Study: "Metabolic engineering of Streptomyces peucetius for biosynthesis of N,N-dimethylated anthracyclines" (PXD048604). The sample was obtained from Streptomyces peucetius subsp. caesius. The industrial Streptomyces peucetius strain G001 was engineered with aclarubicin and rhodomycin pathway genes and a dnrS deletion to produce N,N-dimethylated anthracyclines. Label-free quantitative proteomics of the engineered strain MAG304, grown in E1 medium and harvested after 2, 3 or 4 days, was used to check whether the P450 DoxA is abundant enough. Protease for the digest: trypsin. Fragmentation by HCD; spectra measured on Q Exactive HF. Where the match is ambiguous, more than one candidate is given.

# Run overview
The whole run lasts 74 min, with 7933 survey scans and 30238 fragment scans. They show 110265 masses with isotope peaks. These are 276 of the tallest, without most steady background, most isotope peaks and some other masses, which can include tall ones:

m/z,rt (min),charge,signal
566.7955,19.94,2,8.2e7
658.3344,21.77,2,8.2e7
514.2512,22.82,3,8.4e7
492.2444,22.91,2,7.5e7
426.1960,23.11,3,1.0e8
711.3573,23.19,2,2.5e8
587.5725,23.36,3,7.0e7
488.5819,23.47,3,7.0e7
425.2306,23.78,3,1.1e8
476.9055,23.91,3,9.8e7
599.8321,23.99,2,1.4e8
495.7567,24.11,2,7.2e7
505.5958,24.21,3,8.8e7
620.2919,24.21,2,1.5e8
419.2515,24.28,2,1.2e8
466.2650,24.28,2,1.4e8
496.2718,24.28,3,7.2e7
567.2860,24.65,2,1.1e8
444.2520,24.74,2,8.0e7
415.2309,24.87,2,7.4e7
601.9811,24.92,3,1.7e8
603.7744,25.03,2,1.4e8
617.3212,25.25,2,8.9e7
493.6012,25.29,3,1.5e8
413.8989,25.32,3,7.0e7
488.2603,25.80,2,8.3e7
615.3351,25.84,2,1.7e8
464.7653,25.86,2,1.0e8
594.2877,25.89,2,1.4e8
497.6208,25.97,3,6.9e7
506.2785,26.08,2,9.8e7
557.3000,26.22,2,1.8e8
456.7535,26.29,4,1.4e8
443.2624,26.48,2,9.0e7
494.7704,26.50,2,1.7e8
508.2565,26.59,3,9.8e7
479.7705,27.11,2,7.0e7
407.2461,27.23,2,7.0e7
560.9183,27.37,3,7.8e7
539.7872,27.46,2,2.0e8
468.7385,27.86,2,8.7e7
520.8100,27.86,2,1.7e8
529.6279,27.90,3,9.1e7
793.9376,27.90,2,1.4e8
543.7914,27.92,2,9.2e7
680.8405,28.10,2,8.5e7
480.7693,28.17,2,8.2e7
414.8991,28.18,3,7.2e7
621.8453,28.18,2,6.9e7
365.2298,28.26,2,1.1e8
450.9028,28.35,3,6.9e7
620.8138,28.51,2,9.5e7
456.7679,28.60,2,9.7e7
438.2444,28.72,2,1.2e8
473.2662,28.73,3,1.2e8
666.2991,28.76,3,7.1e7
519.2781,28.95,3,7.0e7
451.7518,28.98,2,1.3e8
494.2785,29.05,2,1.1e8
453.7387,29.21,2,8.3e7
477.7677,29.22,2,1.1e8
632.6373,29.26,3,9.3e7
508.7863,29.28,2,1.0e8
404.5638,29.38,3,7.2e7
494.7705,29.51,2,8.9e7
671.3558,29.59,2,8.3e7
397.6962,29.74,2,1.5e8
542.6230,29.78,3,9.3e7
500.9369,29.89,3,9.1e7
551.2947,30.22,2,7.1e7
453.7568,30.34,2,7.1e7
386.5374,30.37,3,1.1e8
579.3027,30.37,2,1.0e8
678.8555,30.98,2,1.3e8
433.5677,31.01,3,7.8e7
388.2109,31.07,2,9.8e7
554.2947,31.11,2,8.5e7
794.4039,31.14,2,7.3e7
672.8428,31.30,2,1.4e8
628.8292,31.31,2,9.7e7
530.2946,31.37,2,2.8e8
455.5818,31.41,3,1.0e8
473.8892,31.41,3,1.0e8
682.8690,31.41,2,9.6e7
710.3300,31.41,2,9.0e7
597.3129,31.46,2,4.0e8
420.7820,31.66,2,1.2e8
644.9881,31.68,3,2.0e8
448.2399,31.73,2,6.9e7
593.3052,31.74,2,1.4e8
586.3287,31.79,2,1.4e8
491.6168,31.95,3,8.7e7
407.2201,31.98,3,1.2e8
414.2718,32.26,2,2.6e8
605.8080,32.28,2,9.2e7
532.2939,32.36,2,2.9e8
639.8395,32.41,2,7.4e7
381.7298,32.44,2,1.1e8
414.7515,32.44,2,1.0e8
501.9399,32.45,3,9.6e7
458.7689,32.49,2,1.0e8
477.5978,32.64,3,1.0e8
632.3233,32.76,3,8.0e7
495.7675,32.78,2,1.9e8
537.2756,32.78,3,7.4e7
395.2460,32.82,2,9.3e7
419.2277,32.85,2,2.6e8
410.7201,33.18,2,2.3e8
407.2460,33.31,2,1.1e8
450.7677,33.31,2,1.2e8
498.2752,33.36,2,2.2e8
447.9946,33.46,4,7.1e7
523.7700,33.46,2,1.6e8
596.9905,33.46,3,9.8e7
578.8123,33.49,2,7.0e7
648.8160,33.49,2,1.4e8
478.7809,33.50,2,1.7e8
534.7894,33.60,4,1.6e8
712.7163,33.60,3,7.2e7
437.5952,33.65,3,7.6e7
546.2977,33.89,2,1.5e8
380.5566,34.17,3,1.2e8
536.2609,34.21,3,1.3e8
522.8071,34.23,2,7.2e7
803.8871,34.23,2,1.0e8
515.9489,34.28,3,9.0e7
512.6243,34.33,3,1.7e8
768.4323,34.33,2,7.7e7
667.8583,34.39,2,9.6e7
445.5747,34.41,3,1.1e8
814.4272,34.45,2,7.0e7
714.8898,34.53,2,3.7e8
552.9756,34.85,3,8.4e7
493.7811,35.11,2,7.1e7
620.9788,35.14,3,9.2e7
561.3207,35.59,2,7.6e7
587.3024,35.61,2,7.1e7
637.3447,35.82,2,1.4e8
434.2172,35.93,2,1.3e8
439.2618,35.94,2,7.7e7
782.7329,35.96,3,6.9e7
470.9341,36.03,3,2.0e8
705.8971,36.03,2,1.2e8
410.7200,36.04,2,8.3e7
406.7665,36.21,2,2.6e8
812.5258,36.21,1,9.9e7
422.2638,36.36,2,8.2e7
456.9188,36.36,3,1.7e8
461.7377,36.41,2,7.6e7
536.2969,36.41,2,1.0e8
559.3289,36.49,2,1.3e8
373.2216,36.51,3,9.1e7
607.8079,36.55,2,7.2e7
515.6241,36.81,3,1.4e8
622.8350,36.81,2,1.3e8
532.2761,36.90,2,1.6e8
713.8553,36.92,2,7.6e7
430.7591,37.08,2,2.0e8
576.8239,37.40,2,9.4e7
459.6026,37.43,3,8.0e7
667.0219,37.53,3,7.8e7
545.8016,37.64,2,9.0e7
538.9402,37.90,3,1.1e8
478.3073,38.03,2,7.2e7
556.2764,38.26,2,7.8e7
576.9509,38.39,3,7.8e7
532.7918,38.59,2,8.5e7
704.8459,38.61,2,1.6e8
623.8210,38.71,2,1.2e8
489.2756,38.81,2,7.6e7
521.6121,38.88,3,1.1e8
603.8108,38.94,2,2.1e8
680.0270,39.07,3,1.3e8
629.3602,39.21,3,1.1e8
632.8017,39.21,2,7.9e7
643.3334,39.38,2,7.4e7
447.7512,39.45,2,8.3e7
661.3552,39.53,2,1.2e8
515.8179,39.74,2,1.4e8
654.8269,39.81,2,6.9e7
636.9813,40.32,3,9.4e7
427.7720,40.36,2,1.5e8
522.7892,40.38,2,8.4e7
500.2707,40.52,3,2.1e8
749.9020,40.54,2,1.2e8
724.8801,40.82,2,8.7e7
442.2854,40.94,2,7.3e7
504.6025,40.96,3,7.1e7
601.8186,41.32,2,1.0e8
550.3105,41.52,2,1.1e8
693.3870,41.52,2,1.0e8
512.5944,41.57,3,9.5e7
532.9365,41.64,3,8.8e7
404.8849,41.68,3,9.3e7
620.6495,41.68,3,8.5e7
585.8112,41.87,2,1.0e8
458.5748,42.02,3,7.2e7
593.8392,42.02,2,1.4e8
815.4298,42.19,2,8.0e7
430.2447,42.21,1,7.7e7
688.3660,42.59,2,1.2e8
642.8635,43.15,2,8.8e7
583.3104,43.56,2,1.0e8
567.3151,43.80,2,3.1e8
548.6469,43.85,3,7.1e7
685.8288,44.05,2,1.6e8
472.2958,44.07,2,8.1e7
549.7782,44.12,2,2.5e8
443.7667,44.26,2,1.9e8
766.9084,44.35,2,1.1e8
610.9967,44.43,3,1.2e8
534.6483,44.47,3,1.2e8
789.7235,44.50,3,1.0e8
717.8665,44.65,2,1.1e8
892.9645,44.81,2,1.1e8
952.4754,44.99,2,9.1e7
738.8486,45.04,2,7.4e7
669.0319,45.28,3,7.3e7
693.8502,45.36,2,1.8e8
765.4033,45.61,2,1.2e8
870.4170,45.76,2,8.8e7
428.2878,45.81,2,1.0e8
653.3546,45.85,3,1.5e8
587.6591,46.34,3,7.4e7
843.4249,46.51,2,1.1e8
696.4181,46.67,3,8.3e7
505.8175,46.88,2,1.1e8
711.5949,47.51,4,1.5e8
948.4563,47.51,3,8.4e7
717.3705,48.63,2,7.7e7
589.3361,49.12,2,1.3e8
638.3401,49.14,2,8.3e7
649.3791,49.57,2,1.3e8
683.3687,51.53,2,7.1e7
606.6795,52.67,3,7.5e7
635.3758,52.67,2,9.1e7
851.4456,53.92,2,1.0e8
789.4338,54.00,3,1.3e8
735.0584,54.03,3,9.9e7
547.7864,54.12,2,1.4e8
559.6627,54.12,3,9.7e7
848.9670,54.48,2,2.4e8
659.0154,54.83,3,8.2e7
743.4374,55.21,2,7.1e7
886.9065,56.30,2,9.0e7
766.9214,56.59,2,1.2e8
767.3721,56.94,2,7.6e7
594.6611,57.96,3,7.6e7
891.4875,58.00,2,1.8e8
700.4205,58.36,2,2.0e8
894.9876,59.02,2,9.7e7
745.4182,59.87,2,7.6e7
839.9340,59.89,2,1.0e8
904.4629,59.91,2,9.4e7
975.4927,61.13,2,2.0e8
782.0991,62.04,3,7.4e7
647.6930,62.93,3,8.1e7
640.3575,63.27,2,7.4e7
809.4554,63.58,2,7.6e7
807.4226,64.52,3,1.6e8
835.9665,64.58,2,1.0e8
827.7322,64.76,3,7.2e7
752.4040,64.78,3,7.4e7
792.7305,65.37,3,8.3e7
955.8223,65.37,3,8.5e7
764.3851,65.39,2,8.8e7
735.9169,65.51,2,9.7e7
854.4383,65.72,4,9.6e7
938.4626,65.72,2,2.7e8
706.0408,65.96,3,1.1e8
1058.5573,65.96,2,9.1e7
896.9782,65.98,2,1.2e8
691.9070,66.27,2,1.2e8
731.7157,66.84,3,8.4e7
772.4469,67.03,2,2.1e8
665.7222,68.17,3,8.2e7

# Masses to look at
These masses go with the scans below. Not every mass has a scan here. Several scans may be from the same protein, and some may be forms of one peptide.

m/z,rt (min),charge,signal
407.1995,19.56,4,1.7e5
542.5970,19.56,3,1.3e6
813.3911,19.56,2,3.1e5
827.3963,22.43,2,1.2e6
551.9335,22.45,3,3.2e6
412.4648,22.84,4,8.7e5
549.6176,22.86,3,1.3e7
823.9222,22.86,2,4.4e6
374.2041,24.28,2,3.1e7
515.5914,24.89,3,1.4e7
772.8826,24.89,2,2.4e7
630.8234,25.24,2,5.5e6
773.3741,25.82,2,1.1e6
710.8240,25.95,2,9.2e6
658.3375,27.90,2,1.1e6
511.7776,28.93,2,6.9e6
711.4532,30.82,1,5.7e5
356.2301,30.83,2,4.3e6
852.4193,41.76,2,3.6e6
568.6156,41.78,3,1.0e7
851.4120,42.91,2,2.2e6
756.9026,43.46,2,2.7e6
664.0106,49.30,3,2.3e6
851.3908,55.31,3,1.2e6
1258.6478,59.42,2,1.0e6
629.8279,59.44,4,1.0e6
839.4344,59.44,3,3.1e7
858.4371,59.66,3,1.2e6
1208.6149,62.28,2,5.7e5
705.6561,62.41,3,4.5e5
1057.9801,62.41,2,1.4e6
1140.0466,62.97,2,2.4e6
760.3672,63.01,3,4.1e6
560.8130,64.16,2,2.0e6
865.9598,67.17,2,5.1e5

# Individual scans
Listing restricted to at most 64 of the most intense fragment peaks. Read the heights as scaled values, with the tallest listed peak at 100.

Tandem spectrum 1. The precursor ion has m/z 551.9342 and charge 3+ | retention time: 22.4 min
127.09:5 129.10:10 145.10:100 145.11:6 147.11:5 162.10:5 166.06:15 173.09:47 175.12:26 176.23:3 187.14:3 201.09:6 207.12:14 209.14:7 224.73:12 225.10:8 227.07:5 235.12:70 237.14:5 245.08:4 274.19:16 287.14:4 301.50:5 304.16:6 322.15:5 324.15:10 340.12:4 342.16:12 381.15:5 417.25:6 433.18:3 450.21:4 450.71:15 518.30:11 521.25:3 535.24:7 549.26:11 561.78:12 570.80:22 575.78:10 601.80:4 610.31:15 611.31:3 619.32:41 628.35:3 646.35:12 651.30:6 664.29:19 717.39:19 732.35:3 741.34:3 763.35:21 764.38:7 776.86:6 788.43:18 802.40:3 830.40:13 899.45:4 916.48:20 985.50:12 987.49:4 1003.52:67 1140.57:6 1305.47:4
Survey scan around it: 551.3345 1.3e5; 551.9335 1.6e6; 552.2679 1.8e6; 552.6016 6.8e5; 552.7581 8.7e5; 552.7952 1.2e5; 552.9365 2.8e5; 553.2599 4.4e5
Fragment annotation: y1 (175.12); y2 (304.16); y3 (417.25); y4 (518.30); y5 (646.35); y6 (717.39); y7 (788.43); y8 (916.48); y9 (1003.52); y10 (1140.57); y10++ (570.80); y11++ (619.32); y14++ (776.86); b2 (173.09); y2-NH3 (287.14); y5-H2O (628.35); y8-NH3 (899.45); y9-H2O (985.50); y10-H2O++ (561.78); y11-H2O++ (610.31); y13-H2O++ (732.35); a2 (145.10); internal AE (201.09); internal PH-CO (207.12); internal HS (225.10); internal ED-H2O (227.07); internal PH (235.12); internal ED (245.08); internal PHS (322.15); internal PHSQ (450.21); internal PHSQA (521.25)
Best match: TAEDPHSQAAQTLER
Probability correct: 0.99
Not ruled out: nothing close
Apparently also in the isolation window: GFHVDSETGR (2+), giving b3 (342.16); y5 (549.26); y6 (664.29); y7 (763.35)

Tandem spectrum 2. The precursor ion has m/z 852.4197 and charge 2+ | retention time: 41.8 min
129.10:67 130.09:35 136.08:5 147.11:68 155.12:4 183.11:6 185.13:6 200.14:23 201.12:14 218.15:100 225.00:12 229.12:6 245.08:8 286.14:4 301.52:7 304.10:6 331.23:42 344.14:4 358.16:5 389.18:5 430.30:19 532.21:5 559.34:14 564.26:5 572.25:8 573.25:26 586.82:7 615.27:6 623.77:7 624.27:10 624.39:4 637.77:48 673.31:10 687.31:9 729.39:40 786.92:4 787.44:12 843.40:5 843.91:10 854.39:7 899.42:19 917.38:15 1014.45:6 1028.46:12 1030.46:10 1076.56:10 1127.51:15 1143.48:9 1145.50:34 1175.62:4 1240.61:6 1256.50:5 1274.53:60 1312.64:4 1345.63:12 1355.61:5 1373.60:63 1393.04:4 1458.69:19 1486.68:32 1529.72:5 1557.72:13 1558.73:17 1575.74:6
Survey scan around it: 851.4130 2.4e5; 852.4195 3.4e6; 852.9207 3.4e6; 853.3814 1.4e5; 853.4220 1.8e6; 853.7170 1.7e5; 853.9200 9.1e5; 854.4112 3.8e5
Fragment annotation: y1 (147.11); y2 (218.15); y3 (331.23); y4 (430.30); y5 (559.34); y7 (787.44); y10++ (586.82); y13++ (729.39); b3 (304.10); b5 (532.21); b8 (917.38); b9 (1030.46); b10 (1145.50); b10++ (573.25); b11 (1274.53); b11++ (637.77); b12 (1373.60); b12++ (687.31); b13 (1486.68); b14 (1557.72); y1-H2O (129.10); y1-NH3 (130.09); y2-H2O (200.14); y2-NH3 (201.12); b11-H2O (1256.50); b12-H2O (1355.61); a13 (1458.69); a14 (1529.72); precursor-H2O++ (843.40); precursor-NH3++ (843.91); internal IA (185.13); internal ID (229.12); internal DE (245.08); internal N(deam)GI (286.14); internal DLD (344.14); internal LDE (358.16); b14 iso1 (1558.73)
Best match: MN(deam)GIDRNDLDEVIAK
Probability correct: 0.99
Not ruled out: nothing close

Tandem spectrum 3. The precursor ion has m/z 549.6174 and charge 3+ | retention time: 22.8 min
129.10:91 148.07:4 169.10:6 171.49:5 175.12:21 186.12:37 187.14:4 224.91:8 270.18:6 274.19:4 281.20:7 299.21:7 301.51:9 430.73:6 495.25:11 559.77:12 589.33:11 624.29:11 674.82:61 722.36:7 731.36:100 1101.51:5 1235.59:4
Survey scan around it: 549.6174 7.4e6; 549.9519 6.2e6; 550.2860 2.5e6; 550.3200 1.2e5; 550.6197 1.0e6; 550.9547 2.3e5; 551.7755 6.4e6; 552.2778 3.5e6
Fragment annotation: y1 (175.12); y5 (589.33); y7++ (430.73); y8++ (495.25); y9++ (559.77); y10++ (624.29); y11++ (674.82); y12++ (731.36); b2 (186.12); b3 (299.21); y9-NH3 (1101.51); y12-H2O++ (722.36); b2-NH3 (169.10); b3-H2O (281.20)
Best match: GKITEEERDATLER
Probability correct: 0.99
Not ruled out: nothing close

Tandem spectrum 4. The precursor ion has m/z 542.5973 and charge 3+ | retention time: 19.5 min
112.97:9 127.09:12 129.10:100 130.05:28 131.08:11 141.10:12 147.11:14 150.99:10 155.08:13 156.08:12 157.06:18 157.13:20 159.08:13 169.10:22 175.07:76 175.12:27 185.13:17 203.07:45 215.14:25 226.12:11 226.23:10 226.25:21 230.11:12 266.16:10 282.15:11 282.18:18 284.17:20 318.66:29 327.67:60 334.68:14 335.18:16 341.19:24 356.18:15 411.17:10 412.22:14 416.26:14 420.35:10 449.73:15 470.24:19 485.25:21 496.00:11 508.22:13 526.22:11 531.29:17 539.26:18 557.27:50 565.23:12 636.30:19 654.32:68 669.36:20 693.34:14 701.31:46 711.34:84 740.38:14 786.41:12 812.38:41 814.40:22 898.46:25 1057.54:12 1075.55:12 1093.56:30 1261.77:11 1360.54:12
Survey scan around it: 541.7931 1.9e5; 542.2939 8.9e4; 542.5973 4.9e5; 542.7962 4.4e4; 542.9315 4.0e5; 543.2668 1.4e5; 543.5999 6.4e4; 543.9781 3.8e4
Fragment annotation: y1 (147.11); y2 (284.17); y3 (341.19); y4 (470.24); y5 (557.27); y6 (654.32); y6++ (327.67); y7 (711.34); y7++ (356.18); y8 (812.38); y11 (1093.56); b2 (203.07); b7 (701.31); b8 (814.40); y1-H2O (129.10); y5-H2O (539.26); y6-H2O (636.30); y6-H2O++ (318.66); y7-H2O (693.34); y11-H2O (1075.55); a2 (175.07); internal GP-CO (127.09); internal TG-CO (131.08); internal PA-CO (141.10); internal GP (155.08); internal AL-CO (157.13); internal TG (159.08); internal PA (169.10); internal AL (185.13); internal LT (215.14); internal PAL (282.18); internal DKPA (412.22); internal PSEGH (508.22)
Best match: DSSDKPALTGPSEGHK
Probability correct: 0.99
Not ruled out: nothing close

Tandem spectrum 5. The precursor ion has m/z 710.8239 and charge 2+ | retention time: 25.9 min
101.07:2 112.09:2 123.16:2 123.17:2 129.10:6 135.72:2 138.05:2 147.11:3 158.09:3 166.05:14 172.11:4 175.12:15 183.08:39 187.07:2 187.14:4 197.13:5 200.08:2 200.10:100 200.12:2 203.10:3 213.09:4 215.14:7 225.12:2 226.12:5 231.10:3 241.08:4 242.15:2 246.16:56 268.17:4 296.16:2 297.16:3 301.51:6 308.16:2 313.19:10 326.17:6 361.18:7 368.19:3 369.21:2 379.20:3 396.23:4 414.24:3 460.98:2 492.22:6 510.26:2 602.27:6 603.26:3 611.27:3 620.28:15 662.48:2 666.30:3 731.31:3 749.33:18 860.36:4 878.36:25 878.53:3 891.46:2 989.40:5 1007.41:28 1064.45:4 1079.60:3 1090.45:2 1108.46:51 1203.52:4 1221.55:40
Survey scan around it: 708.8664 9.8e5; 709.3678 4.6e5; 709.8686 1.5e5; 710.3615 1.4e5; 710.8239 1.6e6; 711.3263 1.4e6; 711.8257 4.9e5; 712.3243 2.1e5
Fragment annotation: y1 (175.12); y2 (246.16); y3 (361.18); y4 (492.22); y5 (620.28); y6 (749.33); y7 (878.36); y8 (1007.41); y9 (1108.46); y10 (1221.55); b2 (200.10); b3 (313.19); b4 (414.24); y1-NH3 (158.09); y5-H2O (602.27); y5-NH3 (603.26); y6-H2O (731.31); y7-H2O (860.36); y8-H2O (989.40); y9-H2O (1090.45); y10-H2O (1203.52); y11-H2O++ (666.30); b2-NH3 (183.08); b3-NH3 (296.16); b4-H2O (396.23); a2 (172.11); internal DA (187.07); internal LT-CO (187.14); internal LT-H2O (197.13); internal TE-CO (203.10); internal TE-H2O (213.09); internal LT (215.14); internal TE (231.10); internal QL (242.15); immonium Q (101.07); immonium R-NH3 (112.09)
Best match: AQLTEEEQMDAR
Probability correct: 0.99
Not ruled out: nothing close

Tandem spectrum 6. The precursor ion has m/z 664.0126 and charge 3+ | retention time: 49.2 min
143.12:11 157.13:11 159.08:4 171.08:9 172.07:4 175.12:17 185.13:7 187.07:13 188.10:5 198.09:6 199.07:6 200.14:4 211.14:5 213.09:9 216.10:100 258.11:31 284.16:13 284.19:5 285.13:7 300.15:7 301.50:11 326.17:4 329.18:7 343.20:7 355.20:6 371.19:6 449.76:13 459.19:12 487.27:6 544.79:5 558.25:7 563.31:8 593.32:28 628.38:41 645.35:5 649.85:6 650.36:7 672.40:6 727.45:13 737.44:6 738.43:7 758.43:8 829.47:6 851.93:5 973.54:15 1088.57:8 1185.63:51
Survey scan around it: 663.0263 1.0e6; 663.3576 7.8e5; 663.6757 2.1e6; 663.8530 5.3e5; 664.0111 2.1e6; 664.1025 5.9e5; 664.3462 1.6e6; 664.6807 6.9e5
Fragment annotation: no assignments
Best match: not identified

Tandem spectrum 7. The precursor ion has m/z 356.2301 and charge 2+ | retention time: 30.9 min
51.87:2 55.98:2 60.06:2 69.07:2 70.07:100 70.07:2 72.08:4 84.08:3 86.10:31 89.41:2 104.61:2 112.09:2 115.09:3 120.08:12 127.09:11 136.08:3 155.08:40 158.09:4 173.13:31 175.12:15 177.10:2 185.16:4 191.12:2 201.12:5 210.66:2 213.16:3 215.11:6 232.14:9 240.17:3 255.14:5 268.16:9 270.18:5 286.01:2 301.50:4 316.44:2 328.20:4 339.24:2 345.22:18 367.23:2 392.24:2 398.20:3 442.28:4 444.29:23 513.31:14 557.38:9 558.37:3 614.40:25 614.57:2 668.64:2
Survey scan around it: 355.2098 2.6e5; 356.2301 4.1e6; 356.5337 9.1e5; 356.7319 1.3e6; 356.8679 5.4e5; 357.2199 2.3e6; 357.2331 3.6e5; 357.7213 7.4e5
Fragment annotation: y1 (175.12); y2 (232.14); y3 (345.22); y4 (444.29); y5 (557.38); y6 (614.40); b2 (155.08); b3 (268.16); b4 (367.23); y1-NH3 (158.09); y2-NH3 (215.11); y3-NH3 (328.20); a2 (127.09); a3 (240.17); a4 (339.24); internal IV-CO (185.16); internal IV (213.16); internal GIV (270.18); immonium P (70.07); immonium V (72.08); immonium L/I (86.10); immonium R-NH3 (112.09)
Best match: PGIVIGR
Probability correct: 0.90
Not ruled out: nothing close

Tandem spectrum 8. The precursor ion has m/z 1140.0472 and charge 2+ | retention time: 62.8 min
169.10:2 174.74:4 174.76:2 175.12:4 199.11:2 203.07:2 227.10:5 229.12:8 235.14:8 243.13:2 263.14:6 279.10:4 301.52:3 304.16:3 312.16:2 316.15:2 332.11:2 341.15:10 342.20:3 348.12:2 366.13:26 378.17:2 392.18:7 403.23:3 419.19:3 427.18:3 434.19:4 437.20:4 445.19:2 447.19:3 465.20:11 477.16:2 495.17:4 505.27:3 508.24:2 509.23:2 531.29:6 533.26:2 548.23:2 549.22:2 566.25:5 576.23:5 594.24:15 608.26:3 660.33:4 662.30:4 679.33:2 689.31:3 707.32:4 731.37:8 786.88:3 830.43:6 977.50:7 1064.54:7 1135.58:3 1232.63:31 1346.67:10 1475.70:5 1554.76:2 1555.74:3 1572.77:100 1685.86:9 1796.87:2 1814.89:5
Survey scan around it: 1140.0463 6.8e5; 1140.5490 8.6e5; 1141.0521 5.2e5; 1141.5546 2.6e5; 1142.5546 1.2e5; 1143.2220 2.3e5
Fragment annotation: y1 (175.12); y2 (304.16); y3 (403.23); y4 (531.29); y5 (660.33); y6 (731.37); y7 (830.43); y8 (977.50); y9 (1064.54); y10 (1135.58); y11 (1232.63); y12 (1346.67); y13 (1475.70); y14 (1572.77); y14++ (786.88); y15 (1685.86); y16 (1814.89); b2 (203.07); b3 (366.13); b4 (465.20); b5 (594.24); b6 (707.32); y14-H2O (1554.76); y14-NH3 (1555.74); y16-H2O (1796.87); b3-H2O (348.12); b4-H2O (447.19); b5-H2O (576.23); b6-H2O (689.31); a4 (437.20); a5 (566.25); a6 (679.33); internal PA (169.10); internal PE-CO (199.11); internal PE (227.10); internal VE (229.12); internal YV-CO (235.14); internal EL (243.13); internal YV (263.14); internal DY (279.10); internal PEN (341.15); internal VEL (342.20); internal DYV (378.17); internal YVE (392.18); internal YVEL (505.27); internal PENPA (509.23)
Best match: SDYVELPENPASFVAEQVER
Probability correct: 0.99
Not ruled out: nothing close

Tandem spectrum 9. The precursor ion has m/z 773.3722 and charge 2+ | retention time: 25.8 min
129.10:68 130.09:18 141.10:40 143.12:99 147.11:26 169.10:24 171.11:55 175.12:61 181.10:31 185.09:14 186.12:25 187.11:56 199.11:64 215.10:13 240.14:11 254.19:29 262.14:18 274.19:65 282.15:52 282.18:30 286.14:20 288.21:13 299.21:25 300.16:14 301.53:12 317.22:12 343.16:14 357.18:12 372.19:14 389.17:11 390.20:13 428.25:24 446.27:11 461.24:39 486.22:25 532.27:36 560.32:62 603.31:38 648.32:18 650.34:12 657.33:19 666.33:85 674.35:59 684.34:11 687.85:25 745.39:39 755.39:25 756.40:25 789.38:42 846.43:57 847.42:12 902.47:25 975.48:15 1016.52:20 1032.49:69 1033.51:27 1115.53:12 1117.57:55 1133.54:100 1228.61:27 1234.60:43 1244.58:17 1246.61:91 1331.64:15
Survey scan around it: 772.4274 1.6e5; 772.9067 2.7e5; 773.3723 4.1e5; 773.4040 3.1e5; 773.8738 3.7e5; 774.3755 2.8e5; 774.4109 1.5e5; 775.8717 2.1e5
Fragment annotation: y1 (147.11); y2 (262.14); y3 (390.20); y4 (461.24); y5 (532.27); y6 (603.31); y7 (674.35); y8 (745.39); y9 (846.43); y10 (975.48); y11 (1032.49); y12 (1133.54); y13 (1234.60); y14 (1331.64); y14++ (666.33); b2 (215.10); y1-H2O (129.10); y1-NH3 (130.09); y3-H2O (372.19); y7-NH3 (657.33); y12-H2O (1115.53); a2 (187.11); internal PTT-H2O (282.15); internal PTT (300.16); internal PTTG (357.18); internal TTGE (389.17); internal PTTGE (486.22)
Best match: DVPTTGETAAAAAQN(deam)K
Probability correct: 0.98
Not ruled out: nothing close

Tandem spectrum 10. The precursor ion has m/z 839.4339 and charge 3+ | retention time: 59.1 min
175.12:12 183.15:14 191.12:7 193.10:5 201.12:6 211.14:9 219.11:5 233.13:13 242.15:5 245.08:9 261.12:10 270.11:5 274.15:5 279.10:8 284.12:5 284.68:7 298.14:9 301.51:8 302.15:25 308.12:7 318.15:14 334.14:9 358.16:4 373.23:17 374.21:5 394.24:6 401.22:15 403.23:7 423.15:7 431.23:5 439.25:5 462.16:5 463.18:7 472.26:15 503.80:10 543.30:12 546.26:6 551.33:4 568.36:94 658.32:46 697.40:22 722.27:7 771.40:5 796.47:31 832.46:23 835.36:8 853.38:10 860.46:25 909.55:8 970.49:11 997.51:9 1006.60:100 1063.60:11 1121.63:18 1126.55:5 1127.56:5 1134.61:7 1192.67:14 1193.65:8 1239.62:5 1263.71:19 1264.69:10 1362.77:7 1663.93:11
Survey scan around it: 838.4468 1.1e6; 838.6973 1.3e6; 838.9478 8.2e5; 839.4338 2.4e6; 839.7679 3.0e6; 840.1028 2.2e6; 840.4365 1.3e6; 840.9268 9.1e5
Fragment annotation: y1 (175.12); y5 (568.36); y5++ (284.68); y6 (697.40); y7 (796.47); y8 (909.55); y9 (1006.60); y9++ (503.80); y10 (1121.63); y11 (1192.67); y12 (1263.71); y13 (1362.77); y16 (1663.93); y16++ (832.46); b3 (308.12); b4 (423.15); b8 (853.38); y5-NH3 (551.33); b5-H2O (462.16); b7-H2O (722.27); b8-H2O (835.36); internal LP-CO (183.15); internal LP (211.14); internal PY-CO (233.13); internal VAA (242.15); internal PY (261.12); internal DGP (270.11); internal YD (279.10); internal ADP (284.12); internal PGF (302.15); internal GPY (318.15); internal PYL (374.21); internal PPAK (394.24); internal PGFV (401.22); internal GPYL (431.23); internal PIVE (439.25); internal PGFVA (472.26); internal PGFVAA (543.30)
Best match: SGYDGPYLPGFVAADPIVEPPAKR
Probability correct: 0.99
Not ruled out: nothing close

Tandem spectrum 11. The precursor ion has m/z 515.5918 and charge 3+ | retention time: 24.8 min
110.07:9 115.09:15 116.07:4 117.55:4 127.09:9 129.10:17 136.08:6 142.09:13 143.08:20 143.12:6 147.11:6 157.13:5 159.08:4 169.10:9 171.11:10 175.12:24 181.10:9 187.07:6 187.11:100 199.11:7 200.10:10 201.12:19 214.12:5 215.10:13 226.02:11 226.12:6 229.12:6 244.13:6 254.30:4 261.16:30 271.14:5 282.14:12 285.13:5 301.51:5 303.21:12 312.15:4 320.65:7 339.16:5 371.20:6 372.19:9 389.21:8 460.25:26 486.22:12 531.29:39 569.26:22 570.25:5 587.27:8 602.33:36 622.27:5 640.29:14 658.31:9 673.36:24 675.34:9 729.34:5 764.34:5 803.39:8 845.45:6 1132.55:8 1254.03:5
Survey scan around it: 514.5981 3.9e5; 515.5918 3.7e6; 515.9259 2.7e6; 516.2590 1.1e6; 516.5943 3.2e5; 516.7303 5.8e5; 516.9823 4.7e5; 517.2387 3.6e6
Against scan 9, the neutral mass is about 0.98 Da lighter. Shared peaks include scan 9's b2 and y1. Moved by the same mass: scan 9's y3 to 389.21, y4 to 460.25, y5 to 531.29, y6 to 602.33, y7 to 673.36.
Fragment annotation: y1 (147.11); y2 (261.16); y3 (389.21); y4 (460.25); y5 (531.29); y6 (602.33); y7 (673.36); y9 (845.45); y12 (1132.55); b2 (215.10); b3 (312.15); y1-H2O (129.10); y2-NH3 (244.13); y3-H2O (371.20); y3-NH3 (372.19); a2 (187.11); internal AA-CO (115.09); internal AA (143.08); internal TG (159.08); internal PT-CO (171.11); internal PT-H2O (181.10); internal GE (187.07); internal PT (199.11); internal AQ (200.10); internal AAA (214.12); internal PTTGE (486.22); internal PTTGET (587.27)
Best match: DVPTTGETAAAAAQNK
Probability correct: 0.99
Not ruled out: nothing close

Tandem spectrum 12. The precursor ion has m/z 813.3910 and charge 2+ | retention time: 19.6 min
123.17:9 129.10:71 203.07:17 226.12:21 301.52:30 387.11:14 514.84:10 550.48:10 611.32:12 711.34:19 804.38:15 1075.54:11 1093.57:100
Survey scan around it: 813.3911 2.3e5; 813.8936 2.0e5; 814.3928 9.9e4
The same neutral mass as scan 4, in a different charge state and at about the same time. Recurring here: scan 4's b2, y7 and y11.
Fragment annotation: y7 (711.34); y11 (1093.57); y12++ (611.32); b2 (203.07); y1-H2O (129.10); y11-H2O (1075.54); b4-H2O (387.11); precursor-H2O++ (804.38)
Best match: DSSDKPALTGPSEGHK
Probability correct: 0.90
Not ruled out: nothing close

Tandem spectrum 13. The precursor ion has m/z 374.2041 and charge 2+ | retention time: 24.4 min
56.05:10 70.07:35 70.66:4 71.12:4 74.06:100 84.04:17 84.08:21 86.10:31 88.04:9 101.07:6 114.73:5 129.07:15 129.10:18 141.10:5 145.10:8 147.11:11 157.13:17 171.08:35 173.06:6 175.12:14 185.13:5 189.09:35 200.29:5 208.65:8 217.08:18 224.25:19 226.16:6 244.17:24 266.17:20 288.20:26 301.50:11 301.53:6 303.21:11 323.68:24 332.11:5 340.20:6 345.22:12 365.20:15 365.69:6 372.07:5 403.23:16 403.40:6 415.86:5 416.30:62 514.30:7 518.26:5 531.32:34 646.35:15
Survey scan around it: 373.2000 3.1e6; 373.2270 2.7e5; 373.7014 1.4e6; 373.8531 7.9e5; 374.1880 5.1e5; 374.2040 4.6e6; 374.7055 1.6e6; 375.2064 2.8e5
Fragment annotation: y1 (175.12); y2 (288.20); y3 (345.22); y5 (531.32); y5++ (266.17); b2 (217.08); y5-NH3 (514.30); a2 (189.09); precursor-H2O++ (365.20); precursor-NH3++ (365.69); immonium E-H2O (84.04); immonium L/I (86.10)
Best match: SEVSGLR
Probability correct: 0.45
Not ruled out: another sequence or form [0.55]

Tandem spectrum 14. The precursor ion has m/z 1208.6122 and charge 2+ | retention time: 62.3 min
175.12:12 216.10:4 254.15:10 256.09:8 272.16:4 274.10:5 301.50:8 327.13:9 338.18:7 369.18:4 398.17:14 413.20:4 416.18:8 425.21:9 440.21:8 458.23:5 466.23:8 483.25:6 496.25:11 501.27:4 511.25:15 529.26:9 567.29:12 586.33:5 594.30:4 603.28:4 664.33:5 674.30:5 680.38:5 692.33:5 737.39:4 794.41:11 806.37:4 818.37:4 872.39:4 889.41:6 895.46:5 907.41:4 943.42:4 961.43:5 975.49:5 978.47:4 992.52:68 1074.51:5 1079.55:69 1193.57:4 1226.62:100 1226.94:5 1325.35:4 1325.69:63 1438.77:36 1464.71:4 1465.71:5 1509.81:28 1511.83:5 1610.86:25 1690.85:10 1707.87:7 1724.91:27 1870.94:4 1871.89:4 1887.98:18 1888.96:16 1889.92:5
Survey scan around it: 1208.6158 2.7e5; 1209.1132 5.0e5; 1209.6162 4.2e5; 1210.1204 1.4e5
Fragment annotation: y1 (175.12); y2 (338.18); y3 (425.21); y4 (496.25); y5 (567.29); y6 (680.38); y7 (737.39); y8 (794.41); y9 (895.46); y10 (992.52); y11 (1079.55); y12 (1226.62); y13 (1325.69); y14 (1438.77); y15 (1509.81); y16 (1610.86); y17 (1724.91); y18 (1887.98); b5 (416.18); b6 (529.26); b7 (692.33); b8 (806.37); b9 (907.41); b10 (978.47); y10-NH3 (975.49); y17-NH3 (1707.87); y18-NH3 (1870.94); b5-H2O (398.17); b6-H2O (511.25); b9-H2O (889.41); b10-NH3 (961.43); b11-NH3 (1074.51); a6 (501.27); internal NT (216.10); internal GTL-H2O (254.15); internal DGT-H2O (256.09); internal GTL (272.16); internal DGT (274.10)
Best match: AADGTLYNTALVFSPTGGLAASYR
Probability correct: 0.99
Not ruled out: nothing close

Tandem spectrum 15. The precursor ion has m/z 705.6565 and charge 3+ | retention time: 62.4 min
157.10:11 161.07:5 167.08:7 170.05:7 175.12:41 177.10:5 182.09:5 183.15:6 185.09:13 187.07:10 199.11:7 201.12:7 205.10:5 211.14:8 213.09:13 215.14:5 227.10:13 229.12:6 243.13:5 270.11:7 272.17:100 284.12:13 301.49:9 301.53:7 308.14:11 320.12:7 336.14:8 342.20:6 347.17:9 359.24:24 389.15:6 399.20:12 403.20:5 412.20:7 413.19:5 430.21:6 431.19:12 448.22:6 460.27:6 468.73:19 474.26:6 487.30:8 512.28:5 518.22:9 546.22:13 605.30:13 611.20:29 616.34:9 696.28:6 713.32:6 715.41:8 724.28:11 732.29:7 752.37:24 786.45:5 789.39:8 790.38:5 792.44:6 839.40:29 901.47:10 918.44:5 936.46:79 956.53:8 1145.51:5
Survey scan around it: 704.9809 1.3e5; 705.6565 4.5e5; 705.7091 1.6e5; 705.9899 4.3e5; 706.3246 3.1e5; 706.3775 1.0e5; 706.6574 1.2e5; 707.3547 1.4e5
Fragment annotation: y1 (175.12); y3 (359.24); y4 (474.26); y5 (605.30); y6 (752.37); y7 (839.40); y8 (936.46); y8++ (468.73); b3 (347.17); b4 (448.22); y8-H2O (918.44); b2-H2O (182.09); b4-H2O (430.21); b4-NH3 (431.19); b7-H2O (713.32); internal PEG (284.12); internal GFD (320.12); internal PEGFD (546.22)
Best match: QAFTPEGFDGEPSFMDLAR
Probability correct: 0.99
Not ruled out: nothing close

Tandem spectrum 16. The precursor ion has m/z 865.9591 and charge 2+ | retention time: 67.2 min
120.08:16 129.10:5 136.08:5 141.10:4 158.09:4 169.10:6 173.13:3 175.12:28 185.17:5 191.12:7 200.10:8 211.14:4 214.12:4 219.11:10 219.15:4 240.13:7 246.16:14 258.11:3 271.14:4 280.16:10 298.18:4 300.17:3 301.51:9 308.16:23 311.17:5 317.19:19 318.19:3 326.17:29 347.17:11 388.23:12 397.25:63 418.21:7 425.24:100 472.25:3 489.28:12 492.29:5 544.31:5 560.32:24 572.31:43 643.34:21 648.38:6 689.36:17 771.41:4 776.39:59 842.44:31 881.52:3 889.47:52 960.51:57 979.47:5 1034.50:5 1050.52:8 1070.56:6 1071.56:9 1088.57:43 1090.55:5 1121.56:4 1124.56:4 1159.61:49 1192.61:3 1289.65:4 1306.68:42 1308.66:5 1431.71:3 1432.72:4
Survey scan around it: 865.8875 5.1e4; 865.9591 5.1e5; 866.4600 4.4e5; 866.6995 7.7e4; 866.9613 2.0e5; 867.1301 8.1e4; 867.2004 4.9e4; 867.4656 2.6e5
Fragment annotation: y1 (175.12); y2 (246.16); y3 (317.19); y4 (388.23); y5 (489.28); y6 (560.32); y7 (689.36); y8 (776.39); y9 (889.47); y10 (960.51); y11 (1088.57); y12 (1159.61); y13 (1306.68); b3 (326.17); b4 (425.24); b5 (572.31); b6 (643.34); b7 (771.41); b8 (842.44); y1-NH3 (158.09); y3-NH3 (300.17); y5-NH3 (472.25); y11-H2O (1070.56); y13-NH3 (1289.65); b3-H2O (308.16); a3 (298.18); a4 (397.25); a5 (544.31); internal FA-CO (191.12); internal AQ (200.10); internal AAA (214.12); internal FA (219.11); internal AQA (271.14); internal FAQ (347.17); internal FAQA (418.21); immonium F (120.08)
Best match: (pyro)-QTLVFAQALSEATAAAR
Probability correct: 0.99
Not ruled out: nothing close
Apparently also in the isolation window: LLVNLGALQELPAAAAADSEGVGLFR (3+), giving y4 (492.29); y6 (648.38); y10 (1050.52); y11 (1121.56); y15 (1431.71)

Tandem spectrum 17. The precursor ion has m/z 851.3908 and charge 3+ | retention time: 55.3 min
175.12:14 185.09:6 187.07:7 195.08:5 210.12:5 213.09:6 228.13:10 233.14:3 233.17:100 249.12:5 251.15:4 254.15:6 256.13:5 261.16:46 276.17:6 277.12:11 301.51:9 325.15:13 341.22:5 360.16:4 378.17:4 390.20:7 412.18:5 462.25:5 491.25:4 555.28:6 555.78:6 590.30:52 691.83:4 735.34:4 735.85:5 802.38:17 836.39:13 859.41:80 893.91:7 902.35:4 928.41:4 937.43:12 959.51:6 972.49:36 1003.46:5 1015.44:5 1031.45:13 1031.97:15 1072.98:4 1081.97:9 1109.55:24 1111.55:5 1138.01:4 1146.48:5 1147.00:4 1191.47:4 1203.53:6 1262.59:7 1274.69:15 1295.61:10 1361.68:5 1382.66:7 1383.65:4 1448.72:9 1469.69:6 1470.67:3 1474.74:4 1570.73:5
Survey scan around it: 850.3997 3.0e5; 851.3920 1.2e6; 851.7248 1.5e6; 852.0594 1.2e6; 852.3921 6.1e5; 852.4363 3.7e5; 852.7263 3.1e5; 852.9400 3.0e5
Fragment annotation: y1 (175.12); y2 (276.17); y3 (462.25); y5 (590.30); y7 (802.38); y8 (859.41); y9 (972.49); y10 (1109.55); y10++ (555.28); y11 (1295.61); y12 (1382.66); y12++ (691.83); y13 (1469.69); y13++ (735.34); y14 (1570.73); y15++ (836.39); y16++ (893.91); y17++ (937.43); y19++ (1031.45); y20++ (1081.97); y21++ (1146.48); b2 (261.16); b3 (390.20); b4 (491.25); y17-H2O++ (928.41); y20-H2O++ (1072.98); y21-NH3++ (1138.01); a2 (233.17); internal PD-CO (185.09); internal PD (213.09); internal FE-CO (249.12); internal HL (251.15); internal FE (277.12); y10++ iso1 (555.78); y13++ iso1 (735.85)
Best match: LFETGMSDTTSSWHLGPDGAWTR
Probability correct: 0.99
Not ruled out: nothing close

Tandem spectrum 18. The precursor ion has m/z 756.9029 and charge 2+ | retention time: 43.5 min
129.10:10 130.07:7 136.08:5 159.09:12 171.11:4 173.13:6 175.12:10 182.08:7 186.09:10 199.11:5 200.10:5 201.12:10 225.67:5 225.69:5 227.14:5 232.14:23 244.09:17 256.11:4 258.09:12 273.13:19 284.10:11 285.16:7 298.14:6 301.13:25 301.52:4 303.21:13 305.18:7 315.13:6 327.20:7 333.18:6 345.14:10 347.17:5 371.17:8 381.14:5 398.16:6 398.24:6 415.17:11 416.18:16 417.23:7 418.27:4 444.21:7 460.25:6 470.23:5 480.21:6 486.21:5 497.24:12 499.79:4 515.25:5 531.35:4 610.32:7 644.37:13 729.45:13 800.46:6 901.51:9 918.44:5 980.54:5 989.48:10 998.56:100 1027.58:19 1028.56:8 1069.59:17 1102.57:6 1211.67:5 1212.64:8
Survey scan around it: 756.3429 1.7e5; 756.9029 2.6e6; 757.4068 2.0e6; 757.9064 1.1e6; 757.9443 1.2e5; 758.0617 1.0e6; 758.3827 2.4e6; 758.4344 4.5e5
Fragment annotation: y1 (175.12); y2 (232.14); y3 (347.17); y4 (460.25); y6 (644.37); y8 (800.46); y9 (901.51); y10 (998.56); y10++ (499.79); y11 (1069.59); b2 (201.12); b4 (444.21); b5 (515.25); y10-H2O (980.54); b3-H2O (298.14); b5-H2O (497.24); a2 (173.13); internal DQA (315.13); internal TDQ (345.14); internal TDQA (416.18)
Best match: VTDQAPTGVALLDGR
Probability correct: 0.99
Not ruled out: nothing close
From: GPP34 family phosphoprotein (OGH68_22420, A0ABY6IDM5)

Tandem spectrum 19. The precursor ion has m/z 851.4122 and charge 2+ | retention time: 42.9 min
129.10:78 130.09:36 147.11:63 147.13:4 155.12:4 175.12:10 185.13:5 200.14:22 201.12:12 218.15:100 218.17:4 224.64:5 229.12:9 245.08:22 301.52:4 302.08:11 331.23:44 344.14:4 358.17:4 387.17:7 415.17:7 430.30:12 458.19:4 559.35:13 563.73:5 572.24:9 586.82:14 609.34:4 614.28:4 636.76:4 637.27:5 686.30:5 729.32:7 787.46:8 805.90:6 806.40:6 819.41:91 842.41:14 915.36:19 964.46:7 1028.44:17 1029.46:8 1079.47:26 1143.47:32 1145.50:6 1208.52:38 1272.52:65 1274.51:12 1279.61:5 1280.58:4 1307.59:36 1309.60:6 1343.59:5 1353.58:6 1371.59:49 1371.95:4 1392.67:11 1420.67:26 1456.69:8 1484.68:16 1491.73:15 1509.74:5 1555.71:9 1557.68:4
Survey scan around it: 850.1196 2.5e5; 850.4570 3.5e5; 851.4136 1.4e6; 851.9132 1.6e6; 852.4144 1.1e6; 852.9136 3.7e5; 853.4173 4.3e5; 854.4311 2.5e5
Against scan 2, this peptide measures about 2.02 Da lighter. Recurring here: that scan's y1, y2, y3, y4, y5, y7 and y10++. Shifted by that mass, divided by the ion's charge: that scan's b3 to 302.08, b8 to 915.36, b9 to 1028.44, b10 to 1143.47, b10++ to 572.24.
Fragment annotation: y1 (147.11); y2 (218.15); y3 (331.23); y4 (430.30); y5 (559.35); y7 (787.46); y10++ (586.82); b3 (302.08); b4 (415.17); b6 (686.30); b8 (915.36); b8++ (458.19); b9 (1028.44); b10 (1143.47); b10++ (572.24); b11 (1272.52); b11++ (636.76); b12 (1371.59); b13 (1484.68); b14 (1555.71); y1-H2O (129.10); y1-NH3 (130.09); y2-H2O (200.14); y2-NH3 (201.12); b9-CH4SO (964.46); b10-CH4SO (1079.47); b10-NH3++ (563.73); b11-CH4SO (1208.52); b12-CH4SO (1307.59); b12-H2O (1353.58); b13-CH4SO (1420.67); a4 (387.17); a12 (1343.59); precursor-CH4SO++ (819.41); precursor-H2O++ (842.41); internal IA (185.13); internal ID (229.12); internal DE (245.08); internal DLD (344.14); b11++ iso1 (637.27)
Best match: M(ox)N(-nh3)GIDRNDLDEVIAK
Probability correct: 0.70
Not ruled out: another sequence or form [0.30]

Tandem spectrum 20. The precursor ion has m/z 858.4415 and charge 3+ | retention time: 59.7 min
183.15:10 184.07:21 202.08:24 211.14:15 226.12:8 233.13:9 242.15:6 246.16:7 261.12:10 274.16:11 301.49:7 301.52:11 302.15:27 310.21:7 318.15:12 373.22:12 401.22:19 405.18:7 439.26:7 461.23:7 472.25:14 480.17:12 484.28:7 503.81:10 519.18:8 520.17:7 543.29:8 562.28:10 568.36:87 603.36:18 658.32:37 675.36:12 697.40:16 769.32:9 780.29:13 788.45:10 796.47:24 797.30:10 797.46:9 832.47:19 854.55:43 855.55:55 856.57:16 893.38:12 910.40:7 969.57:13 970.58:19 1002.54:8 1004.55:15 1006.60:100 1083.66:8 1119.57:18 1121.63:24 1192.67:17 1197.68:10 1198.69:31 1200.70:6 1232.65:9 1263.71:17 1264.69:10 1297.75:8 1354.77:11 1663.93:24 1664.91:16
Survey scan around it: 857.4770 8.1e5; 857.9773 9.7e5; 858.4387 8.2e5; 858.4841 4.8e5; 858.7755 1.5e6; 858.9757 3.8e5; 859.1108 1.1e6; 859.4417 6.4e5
Fragment annotation: y5 (568.36); y6 (697.40); y7 (796.47); y9 (1006.60); y9++ (503.81); y10 (1121.63); y11 (1192.67); y12 (1263.71); y16 (1663.93); y16++ (832.47); b2 (202.08); b4 (480.17); b7 (797.30); b8 (910.40); b2-H2O (184.07); b5-H2O (519.18); a7 (769.32); internal VAA (242.15); internal PGF (302.15); internal PIV (310.21); internal GPY (318.15); internal PGFV (401.22); internal PIVE (439.26); internal PGFVA (472.25); internal PGFVAA (543.29)
Best match: (cam)-SGYDGPYLPGFVAADPIVEPPAKR
Probability correct: 0.35
Not ruled out: another sequence or form [0.65]

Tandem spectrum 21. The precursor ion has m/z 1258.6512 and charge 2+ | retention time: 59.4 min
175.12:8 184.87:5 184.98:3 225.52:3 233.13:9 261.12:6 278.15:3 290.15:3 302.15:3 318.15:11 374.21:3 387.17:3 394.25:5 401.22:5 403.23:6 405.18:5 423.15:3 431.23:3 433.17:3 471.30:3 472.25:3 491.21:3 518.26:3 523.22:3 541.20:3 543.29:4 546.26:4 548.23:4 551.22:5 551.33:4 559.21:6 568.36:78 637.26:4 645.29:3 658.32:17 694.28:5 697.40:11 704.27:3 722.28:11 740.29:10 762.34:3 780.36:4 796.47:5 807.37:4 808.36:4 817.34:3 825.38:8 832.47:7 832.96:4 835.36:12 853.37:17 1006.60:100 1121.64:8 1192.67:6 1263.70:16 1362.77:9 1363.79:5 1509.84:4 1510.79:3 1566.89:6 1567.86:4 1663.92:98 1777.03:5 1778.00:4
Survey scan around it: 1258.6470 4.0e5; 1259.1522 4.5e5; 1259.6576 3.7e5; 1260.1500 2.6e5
Same neutral mass as scan 10, at another charge and at about the same time. The peaks in common include scan 10's y6, y7, y9, y10, y11, y12, y13 and y16.
Fragment annotation: y1 (175.12); y4 (471.30); y5 (568.36); y6 (697.40); y7 (796.47); y9 (1006.60); y10 (1121.64); y11 (1192.67); y12 (1263.70); y13 (1362.77); y14 (1509.84); y16 (1663.92); b4 (423.15); b7 (740.29); b8 (853.37); y5-NH3 (551.33); b7-H2O (722.28); b8-H2O (835.36); a8 (825.38); internal PY-CO (233.13); internal PY (261.12); internal PGF (302.15); internal GPY (318.15); internal PYL (374.21); internal PPAK (394.25); internal PGFV (401.22); internal GPYL (431.23); internal YDGP (433.17); internal PGFVA (472.25); internal PGFVAA (543.29)
Best match: SGYDGPYLPGFVAADPIVEPPAKR
Probability correct: 0.99
Not ruled out: nothing close

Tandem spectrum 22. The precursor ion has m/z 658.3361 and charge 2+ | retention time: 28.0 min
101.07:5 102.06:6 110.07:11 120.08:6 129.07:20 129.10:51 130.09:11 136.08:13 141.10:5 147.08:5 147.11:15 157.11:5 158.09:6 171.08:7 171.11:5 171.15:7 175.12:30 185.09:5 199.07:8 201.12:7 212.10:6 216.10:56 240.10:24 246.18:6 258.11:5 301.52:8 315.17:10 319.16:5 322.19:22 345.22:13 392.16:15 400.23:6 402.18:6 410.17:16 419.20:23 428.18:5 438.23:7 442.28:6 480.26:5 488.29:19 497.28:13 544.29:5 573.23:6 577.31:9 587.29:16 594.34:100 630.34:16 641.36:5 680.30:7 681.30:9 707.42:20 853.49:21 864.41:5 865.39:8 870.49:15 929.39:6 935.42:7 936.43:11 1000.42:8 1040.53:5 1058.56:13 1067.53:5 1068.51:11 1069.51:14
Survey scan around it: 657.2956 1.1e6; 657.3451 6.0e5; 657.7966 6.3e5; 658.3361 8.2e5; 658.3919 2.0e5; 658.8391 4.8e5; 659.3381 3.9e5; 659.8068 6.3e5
Fragment annotation: y1 (175.12); y3 (400.23); y4 (497.28); y5 (594.34); y6 (707.42); y7 (870.49); y9 (1058.56); b2 (258.11); y1-H2O (157.11); y1-NH3 (158.09); y4-NH3 (480.26); y5-NH3 (577.31); b2-H2O (240.10); b4-H2O (428.18); a1 (102.06); immonium Q (101.07); immonium Y (136.08)
Best match: EQSTYLPPPQR
Probability correct: 0.99
Not ruled out: nothing close

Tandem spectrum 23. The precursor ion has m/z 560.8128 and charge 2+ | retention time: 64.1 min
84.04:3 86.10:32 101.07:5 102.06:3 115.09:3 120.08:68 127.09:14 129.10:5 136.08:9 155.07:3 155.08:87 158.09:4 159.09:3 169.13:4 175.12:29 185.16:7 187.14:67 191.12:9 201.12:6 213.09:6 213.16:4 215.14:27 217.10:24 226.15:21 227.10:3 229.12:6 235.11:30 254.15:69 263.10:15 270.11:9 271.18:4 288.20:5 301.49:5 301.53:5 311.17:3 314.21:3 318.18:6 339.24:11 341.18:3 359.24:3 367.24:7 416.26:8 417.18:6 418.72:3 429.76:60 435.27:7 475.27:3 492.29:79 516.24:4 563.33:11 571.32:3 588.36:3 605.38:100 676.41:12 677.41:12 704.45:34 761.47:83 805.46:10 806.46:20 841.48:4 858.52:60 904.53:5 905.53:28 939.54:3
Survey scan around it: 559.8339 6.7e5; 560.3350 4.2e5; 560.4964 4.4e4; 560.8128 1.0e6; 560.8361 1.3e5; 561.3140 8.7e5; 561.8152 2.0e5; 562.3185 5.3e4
Fragment annotation: y1 (175.12); y2 (288.20); y3 (435.27); y4 (492.29); y5 (605.38); y6 (704.45); y7 (761.47); y8 (858.52); y8++ (429.76); b2 (263.10); b4 (417.18); b5 (516.24); y1-NH3 (158.09); y2-NH3 (271.18); y4-NH3 (475.27); a2 (235.11); internal PG-CO (127.09); internal PG (155.08); internal VL-CO (185.16); internal DP (213.09); internal VL (213.16); internal PGV (254.15); internal DPG (270.11); internal LGF (318.18); internal PGVL (367.24); internal PGVLGF (571.32); immonium L/I (86.10); immonium F (120.08)
Best match: FDPGVLGFLR
Probability correct: 0.99
Not ruled out: nothing close
Apparently also in the isolation window: TLVELFGLAR (2+), giving b2 (215.14); b3 (314.21); y4 (416.26); y5 (563.33); y6 (676.41); y7 (805.46); y8 (904.53)

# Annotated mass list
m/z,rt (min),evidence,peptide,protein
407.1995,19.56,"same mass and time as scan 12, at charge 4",DSSDKPALTGPSEGHK,-
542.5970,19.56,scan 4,DSSDKPALTGPSEGHK,-
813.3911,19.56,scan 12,DSSDKPALTGPSEGHK,-
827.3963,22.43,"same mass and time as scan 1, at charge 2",TAEDPHSQAAQTLER,-
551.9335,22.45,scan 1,TAEDPHSQAAQTLER,-
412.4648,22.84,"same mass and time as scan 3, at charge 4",GKITEEERDATLER,-
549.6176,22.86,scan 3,GKITEEERDATLER,-
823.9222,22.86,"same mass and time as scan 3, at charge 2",GKITEEERDATLER,-
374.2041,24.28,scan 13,SEVSGLR (only a guess),-
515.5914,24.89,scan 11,DVPTTGETAAAAAQNK,-
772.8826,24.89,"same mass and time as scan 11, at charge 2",DVPTTGETAAAAAQNK,-
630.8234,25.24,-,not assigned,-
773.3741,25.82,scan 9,DVPTTGETAAAAAQN(deam)K,-
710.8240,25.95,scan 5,AQLTEEEQMDAR,-
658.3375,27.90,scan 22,EQSTYLPPPQR,-
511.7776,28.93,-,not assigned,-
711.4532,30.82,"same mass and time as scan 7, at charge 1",PGIVIGR,-
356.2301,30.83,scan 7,PGIVIGR,-
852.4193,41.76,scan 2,MN(deam)GIDRNDLDEVIAK,-
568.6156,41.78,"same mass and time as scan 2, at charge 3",MN(deam)GIDRNDLDEVIAK,-
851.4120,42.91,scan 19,M(ox)N(-nh3)GIDRNDLDEVIAK (uncertain),-
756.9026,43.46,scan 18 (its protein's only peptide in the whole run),VTDQAPTGVALLDGR,GPP34 family phosphoprotein (A0ABY6IDM5) (rests on one peptide)
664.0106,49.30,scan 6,not assigned,-
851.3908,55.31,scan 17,LFETGMSDTTSSWHLGPDGAWTR,-
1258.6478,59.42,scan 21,SGYDGPYLPGFVAADPIVEPPAKR,-
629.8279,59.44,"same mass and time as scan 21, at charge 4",SGYDGPYLPGFVAADPIVEPPAKR,-
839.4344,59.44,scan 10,SGYDGPYLPGFVAADPIVEPPAKR,-
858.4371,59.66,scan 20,(cam)-SGYDGPYLPGFVAADPIVEPPAKR (only a guess),-
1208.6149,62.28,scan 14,AADGTLYNTALVFSPTGGLAASYR,-
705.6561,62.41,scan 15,QAFTPEGFDGEPSFMDLAR,-
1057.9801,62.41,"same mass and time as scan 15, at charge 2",QAFTPEGFDGEPSFMDLAR,-
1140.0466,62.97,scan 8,SDYVELPENPASFVAEQVER,-
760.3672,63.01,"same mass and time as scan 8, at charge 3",SDYVELPENPASFVAEQVER,-
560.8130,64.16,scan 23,FDPGVLGFLR,-
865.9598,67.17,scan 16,(pyro)-QTLVFAQALSEATAAAR,-